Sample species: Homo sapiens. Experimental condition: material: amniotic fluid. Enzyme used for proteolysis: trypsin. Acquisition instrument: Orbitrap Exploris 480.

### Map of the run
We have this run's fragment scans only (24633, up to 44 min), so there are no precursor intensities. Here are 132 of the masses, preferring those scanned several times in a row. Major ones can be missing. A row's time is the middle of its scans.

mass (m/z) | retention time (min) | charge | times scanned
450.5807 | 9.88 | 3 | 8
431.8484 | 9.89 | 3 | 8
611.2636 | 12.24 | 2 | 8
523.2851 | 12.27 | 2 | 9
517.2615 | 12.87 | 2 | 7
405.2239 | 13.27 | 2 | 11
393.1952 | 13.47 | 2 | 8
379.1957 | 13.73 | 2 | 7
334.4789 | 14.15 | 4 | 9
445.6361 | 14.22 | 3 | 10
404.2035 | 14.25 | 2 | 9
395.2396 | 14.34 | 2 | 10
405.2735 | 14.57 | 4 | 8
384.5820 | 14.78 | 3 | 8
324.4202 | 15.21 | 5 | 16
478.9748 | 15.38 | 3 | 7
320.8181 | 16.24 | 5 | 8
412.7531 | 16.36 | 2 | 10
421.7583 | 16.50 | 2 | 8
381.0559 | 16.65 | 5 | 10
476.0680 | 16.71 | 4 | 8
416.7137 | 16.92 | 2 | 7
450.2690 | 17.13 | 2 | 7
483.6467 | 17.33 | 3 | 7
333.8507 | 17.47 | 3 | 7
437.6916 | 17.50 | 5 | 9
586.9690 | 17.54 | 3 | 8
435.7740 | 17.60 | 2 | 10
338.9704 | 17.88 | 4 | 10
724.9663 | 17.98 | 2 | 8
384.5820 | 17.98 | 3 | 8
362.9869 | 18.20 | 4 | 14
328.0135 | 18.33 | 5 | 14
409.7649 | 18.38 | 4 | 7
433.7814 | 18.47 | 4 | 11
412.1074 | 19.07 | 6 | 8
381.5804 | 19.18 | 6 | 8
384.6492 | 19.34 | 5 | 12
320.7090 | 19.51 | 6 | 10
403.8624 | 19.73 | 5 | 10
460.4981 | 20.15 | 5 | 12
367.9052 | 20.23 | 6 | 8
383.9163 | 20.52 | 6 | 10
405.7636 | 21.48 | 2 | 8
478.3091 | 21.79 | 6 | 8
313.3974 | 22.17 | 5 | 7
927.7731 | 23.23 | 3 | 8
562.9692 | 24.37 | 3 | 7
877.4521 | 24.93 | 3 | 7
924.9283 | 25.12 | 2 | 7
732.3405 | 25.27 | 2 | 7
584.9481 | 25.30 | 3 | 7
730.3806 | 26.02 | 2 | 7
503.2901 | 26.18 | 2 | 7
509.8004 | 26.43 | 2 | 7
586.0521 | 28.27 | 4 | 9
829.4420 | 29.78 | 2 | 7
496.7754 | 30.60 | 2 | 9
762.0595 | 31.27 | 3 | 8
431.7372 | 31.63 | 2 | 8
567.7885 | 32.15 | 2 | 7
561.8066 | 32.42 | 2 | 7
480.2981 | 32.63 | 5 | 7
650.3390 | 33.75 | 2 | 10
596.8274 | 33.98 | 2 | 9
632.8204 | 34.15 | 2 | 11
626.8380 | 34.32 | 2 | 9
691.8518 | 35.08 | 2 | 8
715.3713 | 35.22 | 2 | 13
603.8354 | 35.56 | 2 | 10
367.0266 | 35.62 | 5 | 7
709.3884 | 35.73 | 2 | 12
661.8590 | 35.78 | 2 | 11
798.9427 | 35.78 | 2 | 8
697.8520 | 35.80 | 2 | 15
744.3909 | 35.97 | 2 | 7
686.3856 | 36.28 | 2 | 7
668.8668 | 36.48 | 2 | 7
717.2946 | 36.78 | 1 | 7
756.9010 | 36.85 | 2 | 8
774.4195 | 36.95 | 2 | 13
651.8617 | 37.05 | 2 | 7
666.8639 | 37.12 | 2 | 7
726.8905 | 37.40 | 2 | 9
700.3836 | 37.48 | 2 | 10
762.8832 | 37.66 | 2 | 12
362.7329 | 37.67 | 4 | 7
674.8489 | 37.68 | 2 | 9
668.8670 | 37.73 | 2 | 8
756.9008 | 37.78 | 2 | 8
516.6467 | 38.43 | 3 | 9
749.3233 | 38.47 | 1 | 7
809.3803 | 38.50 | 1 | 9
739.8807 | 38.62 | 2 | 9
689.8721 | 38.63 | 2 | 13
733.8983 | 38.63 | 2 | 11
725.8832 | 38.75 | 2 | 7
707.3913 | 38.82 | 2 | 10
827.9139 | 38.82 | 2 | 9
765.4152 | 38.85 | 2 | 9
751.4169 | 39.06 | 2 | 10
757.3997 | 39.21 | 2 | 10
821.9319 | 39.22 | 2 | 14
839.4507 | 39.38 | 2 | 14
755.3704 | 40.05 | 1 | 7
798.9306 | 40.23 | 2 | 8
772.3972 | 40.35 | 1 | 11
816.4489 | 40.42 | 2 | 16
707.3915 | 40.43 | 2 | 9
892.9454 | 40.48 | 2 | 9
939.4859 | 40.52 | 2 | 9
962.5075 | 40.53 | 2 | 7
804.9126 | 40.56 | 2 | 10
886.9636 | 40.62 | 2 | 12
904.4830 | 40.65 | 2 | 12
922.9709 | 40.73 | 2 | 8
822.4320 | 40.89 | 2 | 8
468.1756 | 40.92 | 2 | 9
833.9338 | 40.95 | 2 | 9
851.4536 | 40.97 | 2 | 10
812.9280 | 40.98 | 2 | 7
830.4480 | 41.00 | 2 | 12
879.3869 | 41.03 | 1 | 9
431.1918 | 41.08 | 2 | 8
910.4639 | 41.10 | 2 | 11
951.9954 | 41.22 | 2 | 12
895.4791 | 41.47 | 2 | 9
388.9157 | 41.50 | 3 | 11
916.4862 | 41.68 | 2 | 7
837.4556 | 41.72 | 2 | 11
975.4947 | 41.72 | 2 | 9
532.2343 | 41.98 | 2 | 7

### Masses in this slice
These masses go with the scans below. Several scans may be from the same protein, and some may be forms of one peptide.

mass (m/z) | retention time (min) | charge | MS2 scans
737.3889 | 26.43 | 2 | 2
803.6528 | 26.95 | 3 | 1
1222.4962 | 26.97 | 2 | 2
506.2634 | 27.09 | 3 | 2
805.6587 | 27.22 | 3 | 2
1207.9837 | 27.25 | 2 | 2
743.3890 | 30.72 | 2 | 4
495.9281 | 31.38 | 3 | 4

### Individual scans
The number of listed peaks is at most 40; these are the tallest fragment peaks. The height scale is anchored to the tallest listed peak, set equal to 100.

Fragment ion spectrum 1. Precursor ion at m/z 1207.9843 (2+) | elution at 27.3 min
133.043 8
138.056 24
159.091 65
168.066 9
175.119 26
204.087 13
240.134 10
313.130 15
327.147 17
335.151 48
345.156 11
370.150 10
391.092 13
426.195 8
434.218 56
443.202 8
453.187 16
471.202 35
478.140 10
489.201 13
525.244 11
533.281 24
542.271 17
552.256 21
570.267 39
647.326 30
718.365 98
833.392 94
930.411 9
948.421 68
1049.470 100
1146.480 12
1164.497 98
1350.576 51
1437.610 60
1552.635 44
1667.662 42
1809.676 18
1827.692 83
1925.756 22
Best match: GSWGTVC[Carbamidomethyl]DDSWDTS[Formyl]DANVVC[Carbamidomethyl]R
Chance of being right: 0.90
Source protein: Scavenger receptor cysteine-rich domain-containing protein DMBT1 (DMBT1, Q9UGM3)
Fragment matches: y(1) 175.119; y(2) 335.151; y(3) 434.218; y(4) 533.281; y(5) 647.326; y(6) 718.365; y(7) 833.392; y(8) 948.421; y(9) 1049.470; y(10) 1164.497; y(11) 1350.576; y(12) 1437.610; y(13) 1552.635; y(14) 1667.662; y(15) 1827.692; y(8)-H2O 930.411; y(10)-H2O 1146.480; y(15)-H2O 1809.676; b(3)-H2O 313.130; b(4)-H2O 370.150; b(5)-H2O 471.202; b(6)-H2O 570.267; internal WGT-H2O 327.147; internal WGT 345.156; internal C[Carbamidomethyl]DD 391.092; Imm-C(cam) 133.043; Imm-W 159.091

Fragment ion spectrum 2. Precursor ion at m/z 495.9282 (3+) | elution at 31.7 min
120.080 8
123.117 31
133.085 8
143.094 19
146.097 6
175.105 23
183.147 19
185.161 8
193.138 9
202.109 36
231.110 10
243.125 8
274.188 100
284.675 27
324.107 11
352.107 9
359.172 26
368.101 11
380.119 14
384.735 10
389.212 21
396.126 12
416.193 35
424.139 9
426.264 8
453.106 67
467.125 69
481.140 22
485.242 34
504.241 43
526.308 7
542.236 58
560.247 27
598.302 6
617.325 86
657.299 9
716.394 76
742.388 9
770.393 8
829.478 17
Best match: [Delta:H(2)C(2)]-FGQGSGPIVLDDVR
Chance of being right: 0.90
Source protein: Scavenger receptor cysteine-rich domain-containing protein DMBT1 (DMBT1, Q9UGM3)
Fragment matches: y(2) 274.188; y(3) 389.212; y(4) 504.241; y(5) 617.325; y(6) 716.394; y(7) 829.478; b(2) 231.110; b(3) 359.172; b(4) 416.193; b(6) 560.247; b(7) 657.299; b(6)-H2O 542.236; a(1) 146.097; Imm-F 120.080

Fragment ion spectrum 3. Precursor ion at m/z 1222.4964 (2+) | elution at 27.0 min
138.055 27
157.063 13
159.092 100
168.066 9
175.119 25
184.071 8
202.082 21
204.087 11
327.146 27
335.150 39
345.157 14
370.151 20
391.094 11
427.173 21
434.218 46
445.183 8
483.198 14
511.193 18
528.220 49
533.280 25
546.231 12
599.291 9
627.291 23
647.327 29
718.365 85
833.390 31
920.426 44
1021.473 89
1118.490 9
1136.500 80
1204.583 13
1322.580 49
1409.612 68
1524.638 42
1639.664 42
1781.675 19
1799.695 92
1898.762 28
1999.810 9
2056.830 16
Best match: [Carbamidomethyl]-GSWGTVC[Carbamidomethyl]DDSWDTSDANVVC[Carbamidomethyl]R
Chance of being right: 0.50
Source protein: Scavenger receptor cysteine-rich domain-containing protein DMBT1 (DMBT1, Q9UGM3), if the peptide is right
Fragment matches: y(1) 175.119; y(2) 335.150; y(3) 434.218; y(5) 647.327; y(6) 718.365; y(7) 833.390; y(8) 920.426; y(9) 1021.473; y(10) 1136.500; y(11) 1322.580; y(12) 1409.612; y(13) 1524.638; y(14) 1639.664; y(15) 1799.695; y(16) 1898.762; y(17) 1999.810; y(18) 2056.830; b(2) 202.082; b(4) 445.183; b(5) 546.231; y(10)-H2O 1118.490; y(15)-H2O 1781.675; b(2)-H2O 184.071; b(3)-H2O 370.151; b(4)-H2O 427.173; b(5)-H2O 528.220; b(6)-H2O 627.291; internal WGT-H2O 327.146; internal WGT 345.157; internal C[Carbamidomethyl]DD 391.094; Imm-W 159.092

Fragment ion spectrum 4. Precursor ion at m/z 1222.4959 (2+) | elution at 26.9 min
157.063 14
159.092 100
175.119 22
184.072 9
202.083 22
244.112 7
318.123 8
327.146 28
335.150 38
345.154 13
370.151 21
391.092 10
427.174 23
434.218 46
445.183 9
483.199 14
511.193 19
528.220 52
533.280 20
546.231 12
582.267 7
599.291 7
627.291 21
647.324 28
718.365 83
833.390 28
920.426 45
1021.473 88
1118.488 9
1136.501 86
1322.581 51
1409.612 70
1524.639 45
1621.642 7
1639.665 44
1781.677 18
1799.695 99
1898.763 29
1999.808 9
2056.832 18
Against scan 1, this peptide measures about 29.02 Da heavier. The peaks in common include that scan's y(1), y(2), y(3), y(5), y(6) and y(7).
Best match: [Carbamidomethyl]-GSWGTVC[Carbamidomethyl]DDSWDTSDANVVC[Carbamidomethyl]R
Chance of being right: 0.50
Source protein: Scavenger receptor cysteine-rich domain-containing protein DMBT1 (DMBT1, Q9UGM3), if the peptide is right
Fragment matches: y(1) 175.119; y(2) 335.150; y(3) 434.218; y(5) 647.324; y(6) 718.365; y(7) 833.390; y(8) 920.426; y(9) 1021.473; y(10) 1136.501; y(11) 1322.581; y(12) 1409.612; y(13) 1524.639; y(14) 1639.665; y(15) 1799.695; y(16) 1898.763; y(17) 1999.808; y(18) 2056.832; b(2) 202.083; b(4) 445.183; b(5) 546.231; y(2)-NH3 318.123; y(10)-H2O 1118.488; y(14)-H2O 1621.642; y(15)-H2O 1781.677; b(2)-H2O 184.072; b(3)-H2O 370.151; b(4)-H2O 427.174; b(5)-H2O 528.220; b(6)-H2O 627.291; internal WGT-H2O 327.146; internal WGT 345.154; internal C[Carbamidomethyl]DD 391.092; Imm-W 159.092

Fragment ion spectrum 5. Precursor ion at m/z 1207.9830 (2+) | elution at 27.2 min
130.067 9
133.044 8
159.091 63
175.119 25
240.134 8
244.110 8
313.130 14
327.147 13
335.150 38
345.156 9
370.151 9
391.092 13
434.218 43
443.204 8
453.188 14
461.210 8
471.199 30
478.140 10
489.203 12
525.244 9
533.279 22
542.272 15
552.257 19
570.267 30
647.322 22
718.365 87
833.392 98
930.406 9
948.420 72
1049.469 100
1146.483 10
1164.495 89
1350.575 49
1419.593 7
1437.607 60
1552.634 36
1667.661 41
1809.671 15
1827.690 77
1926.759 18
Same precursor as scan 1 and at about the same time. Shared peaks include scan 1's y(8), y(9), y(10), y(11), y(12), y(13), y(14) and y(15).
Best match: GSWGTVC[Carbamidomethyl]DDSWDTS[Formyl]DANVVC[Carbamidomethyl]R
Chance of being right: 0.90
Source protein: Scavenger receptor cysteine-rich domain-containing protein DMBT1 (DMBT1, Q9UGM3)
Fragment matches: y(1) 175.119; y(2) 335.150; y(3) 434.218; y(6) 718.365; y(7) 833.392; y(8) 948.420; y(9) 1049.469; y(10) 1164.495; y(11) 1350.575; y(12) 1437.607; y(13) 1552.634; y(14) 1667.661; y(15) 1827.690; y(16) 1926.759; y(8)-H2O 930.406; y(10)-H2O 1146.483; y(12)-H2O 1419.593; y(15)-H2O 1809.671; b(3)-H2O 313.130; b(4)-H2O 370.151; b(5)-H2O 471.199; b(6)-H2O 570.267; internal WG 244.110; internal WGT-H2O 327.147; internal WGT 345.156; internal C[Carbamidomethyl]DD 391.092; Imm-C(cam) 133.044; Imm-W 159.091

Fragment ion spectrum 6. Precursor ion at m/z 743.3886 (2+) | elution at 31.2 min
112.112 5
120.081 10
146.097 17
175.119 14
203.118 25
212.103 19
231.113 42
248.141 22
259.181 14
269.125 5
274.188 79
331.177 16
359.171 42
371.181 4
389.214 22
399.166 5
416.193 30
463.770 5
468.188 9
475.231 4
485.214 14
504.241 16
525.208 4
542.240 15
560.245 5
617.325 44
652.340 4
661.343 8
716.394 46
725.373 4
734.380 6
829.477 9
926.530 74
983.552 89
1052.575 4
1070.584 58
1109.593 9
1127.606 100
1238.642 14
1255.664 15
The same neutral mass as scan 2, in a different charge state and at about the same time. Shared peaks include that scan's b(4), b(6), y(2), y(3), y(4), y(5), y(6) and y(7).
Best match: [Delta:H(2)C(2)]-FGQGSGPIVLDDVR
Chance of being right: 0.85
Source protein: Scavenger receptor cysteine-rich domain-containing protein DMBT1 (DMBT1, Q9UGM3)
Fragment matches: y(1) 175.119; y(2) 274.188; y(3) 389.214; y(4) 504.241; y(5) 617.325; y(6) 716.394; y(7) 829.477; y(8) 926.530; y(8)(2+) 463.770; y(9) 983.552; y(10) 1070.584; y(11) 1127.606; y(12) 1255.664; b(2) 231.113; b(3) 359.171; b(4) 416.193; b(6) 560.245; y(10)-H2O 1052.575; y(11)-H2O 1109.593; y(12)-NH3 1238.642; b(4)-NH3 399.166; b(5)-H2O 485.214; b(6)-H2O 542.240; a(1) 146.097; a(2) 203.118; a(3) 331.177; precursor-H2O(2+) 734.380; Imm-F 120.081

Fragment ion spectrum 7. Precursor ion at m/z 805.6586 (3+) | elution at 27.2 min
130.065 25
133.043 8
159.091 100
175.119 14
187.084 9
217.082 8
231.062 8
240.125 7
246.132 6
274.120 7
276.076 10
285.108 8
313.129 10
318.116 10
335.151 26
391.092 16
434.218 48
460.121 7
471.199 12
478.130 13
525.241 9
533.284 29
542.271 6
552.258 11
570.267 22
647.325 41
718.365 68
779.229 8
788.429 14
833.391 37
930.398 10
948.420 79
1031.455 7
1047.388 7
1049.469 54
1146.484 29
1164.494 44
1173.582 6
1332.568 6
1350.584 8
Same neutral mass as scan 1, at another charge and at about the same time. The peaks in common include that scan's y(4), y(5), y(6), y(7), y(8), y(9), y(10) and y(11).
Best match: GSWGTVC[Carbamidomethyl]DDSWDTS[Formyl]DANVVC[Carbamidomethyl]R
Chance of being right: 0.90
Source protein: Scavenger receptor cysteine-rich domain-containing protein DMBT1 (DMBT1, Q9UGM3)
Fragment matches: y(1) 175.119; y(2) 335.151; y(3) 434.218; y(4) 533.284; y(5) 647.325; y(6) 718.365; y(7) 833.391; y(8) 948.420; y(9) 1049.469; y(9)(2+) 525.241; y(10) 1164.494; y(11) 1350.584; y(8)-H2O 930.398; y(9)-H2O 1031.455; y(10)-H2O 1146.484; y(11)-H2O 1332.568; b(3)-H2O 313.129; b(5)-H2O 471.199; b(6)-H2O 570.267; b(10)-H2O 1047.388; internal DT 217.082; internal DD 231.062; internal SW 274.120; internal C[Carbamidomethyl]DD 391.092; Imm-C(cam) 133.043; Imm-W 159.091

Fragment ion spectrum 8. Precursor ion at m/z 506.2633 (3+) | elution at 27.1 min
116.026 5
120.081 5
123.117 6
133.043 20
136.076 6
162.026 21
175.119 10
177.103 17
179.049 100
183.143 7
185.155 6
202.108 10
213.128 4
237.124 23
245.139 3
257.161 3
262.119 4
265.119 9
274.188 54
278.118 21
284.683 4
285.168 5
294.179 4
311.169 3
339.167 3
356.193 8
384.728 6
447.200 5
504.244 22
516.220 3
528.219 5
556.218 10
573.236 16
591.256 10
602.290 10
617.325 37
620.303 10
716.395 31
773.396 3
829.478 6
Compared with scan 2, the neutral mass is about 31.01 Da heavier. Shared peaks include scan 2's y(2), y(4), y(5), y(6) and y(7). Shifted by that mass: that scan's b(2) to 262.119, b(4) to 447.200, b(6) to 591.256.
Best match: [Carbamidomethyl]-FGQGSGPIVLDDVR
Chance of being right: 0.70
Source protein: Scavenger receptor cysteine-rich domain-containing protein DMBT1 (DMBT1, Q9UGM3), if the peptide is right
Fragment matches: y(1) 175.119; y(2) 274.188; y(4) 504.244; y(5) 617.325; y(6) 716.395; y(7) 829.478; b(2) 262.119; b(4) 447.200; b(6) 591.256; y(2)-NH3 257.161; b(5)-H2O 516.220; a(1) 177.103; Imm-F 120.081

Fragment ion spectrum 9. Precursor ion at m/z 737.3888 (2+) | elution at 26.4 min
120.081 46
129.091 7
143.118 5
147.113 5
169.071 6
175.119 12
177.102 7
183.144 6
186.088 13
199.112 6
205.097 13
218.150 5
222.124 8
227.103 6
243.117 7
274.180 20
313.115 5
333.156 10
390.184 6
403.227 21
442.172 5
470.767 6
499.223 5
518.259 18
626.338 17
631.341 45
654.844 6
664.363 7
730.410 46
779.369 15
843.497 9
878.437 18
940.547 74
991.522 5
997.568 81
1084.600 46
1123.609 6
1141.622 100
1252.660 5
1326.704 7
Best match: no confident match

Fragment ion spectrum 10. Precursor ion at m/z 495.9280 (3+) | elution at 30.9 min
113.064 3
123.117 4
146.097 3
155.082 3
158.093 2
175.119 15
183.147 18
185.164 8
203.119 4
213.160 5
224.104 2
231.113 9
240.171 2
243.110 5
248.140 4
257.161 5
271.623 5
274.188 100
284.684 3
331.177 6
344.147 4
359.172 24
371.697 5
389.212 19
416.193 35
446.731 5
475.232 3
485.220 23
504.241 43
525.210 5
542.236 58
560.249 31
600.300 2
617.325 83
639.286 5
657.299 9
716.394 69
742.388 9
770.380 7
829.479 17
The same neutral mass as scan 6, at another charge and at about the same time. The peaks in common include that scan's b(6), y(1), y(2), y(3), y(4), y(5), y(6) and y(7).
Best match: [Delta:H(2)C(2)]-FGQGSGPIVLDDVR
Chance of being right: 0.90
Source protein: Scavenger receptor cysteine-rich domain-containing protein DMBT1 (DMBT1, Q9UGM3)
Fragment matches: y(1) 175.119; y(2) 274.188; y(3) 389.212; y(4) 504.241; y(5) 617.325; y(6) 716.394; y(7) 829.479; b(2) 231.113; b(3) 359.172; b(4) 416.193; b(6) 560.249; b(7) 657.299; b(8) 770.380; y(1)-NH3 158.093; y(2)-NH3 257.161; y(5)-NH3 600.300; b(5)-H2O 485.220; b(6)-H2O 542.236; b(7)-H2O 639.286; a(1) 146.097; a(2) 203.119; a(3) 331.177; a(8) 742.388; internal GP 155.082; internal IV-CO 185.164; internal IV 213.160; internal GQG 243.110; internal LDD 344.147

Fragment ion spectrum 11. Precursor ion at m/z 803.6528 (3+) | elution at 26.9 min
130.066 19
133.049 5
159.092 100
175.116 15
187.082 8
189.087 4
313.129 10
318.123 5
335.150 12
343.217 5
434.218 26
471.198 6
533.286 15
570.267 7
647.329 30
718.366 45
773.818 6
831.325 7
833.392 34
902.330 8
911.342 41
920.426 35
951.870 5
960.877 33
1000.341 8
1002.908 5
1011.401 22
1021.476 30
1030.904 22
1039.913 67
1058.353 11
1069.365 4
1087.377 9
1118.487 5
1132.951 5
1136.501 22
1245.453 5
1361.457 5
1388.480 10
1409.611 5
Compared with scan 5, this peptide measures about 6.01 Da lighter. Shared peaks include that scan's y(1), y(2), y(3), y(6) and y(7).
Best match: GSWGTVC[Carbamidomethyl]DDSWDTSDANVVC[Carbamidomethyl]R, carrying a sodium ion in place of a proton (+21.982 Da) at an undetermined site
Chance of being right: 0.90
Source protein: Scavenger receptor cysteine-rich domain-containing protein DMBT1 (DMBT1, Q9UGM3)
Fragment matches: y(1) 175.116; y(2) 335.150; y(3) 434.218; y(4) 533.286; y(5) 647.329; y(6) 718.366; y(7) 833.392; y(8) 920.426; y(9) 1021.476; y(10) 1136.501; y(12) 1409.611; y(13)(2+) 773.818; y(14)(2+) 831.325; y(15)(2+) 911.342; y(16)(2+) 960.877; y(17)(2+) 1011.401; y(18)(2+) 1039.913; y(19)(2+) 1132.951; b(9) 1000.341; b(10) 1087.377; b(12) 1388.480; y(2)-NH3 318.123; y(10)-H2O 1118.487; y(15)-H2O(2+) 902.330; y(16)-H2O(2+) 951.870; y(18)-H2O(2+) 1030.904; b(3)-H2O 313.129; b(5)-H2O 471.198; b(6)-H2O 570.267; b(10)-H2O 1069.365; internal TS 189.087; Imm-W 159.092

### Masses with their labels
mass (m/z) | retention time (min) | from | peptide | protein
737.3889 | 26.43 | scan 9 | unknown | -
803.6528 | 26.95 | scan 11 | GSWGTVC[Carbamidomethyl]DDSWDTSDANVVC[Carbamidomethyl]R plus a sodium ion in place of a proton (+21.982 Da), site not determined | DMBT1
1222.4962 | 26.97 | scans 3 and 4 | [Carbamidomethyl]-GSWGTVC[Carbamidomethyl]DDSWDTSDANVVC[Carbamidomethyl]R (uncertain) | DMBT1, if the peptide is right
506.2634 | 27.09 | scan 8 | [Carbamidomethyl]-FGQGSGPIVLDDVR (uncertain) | DMBT1, if the peptide is right
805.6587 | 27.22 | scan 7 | GSWGTVC[Carbamidomethyl]DDSWDTS[Formyl]DANVVC[Carbamidomethyl]R | DMBT1
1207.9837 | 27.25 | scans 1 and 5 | GSWGTVC[Carbamidomethyl]DDSWDTS[Formyl]DANVVC[Carbamidomethyl]R | DMBT1
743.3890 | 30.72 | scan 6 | [Delta:H(2)C(2)]-FGQGSGPIVLDDVR | DMBT1
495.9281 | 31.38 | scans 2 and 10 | [Delta:H(2)C(2)]-FGQGSGPIVLDDVR | DMBT1

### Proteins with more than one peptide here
- Scans 1, 2, 5, 6, 7, 10 and 11: 2 peptides of Scavenger receptor cysteine-rich domain-containing protein DMBT1 (DMBT1, Q9UGM3). These scans cover residues 289-302 and 382-402 of its 2413 residues. Scans 3, 4 and 8 may belong here too.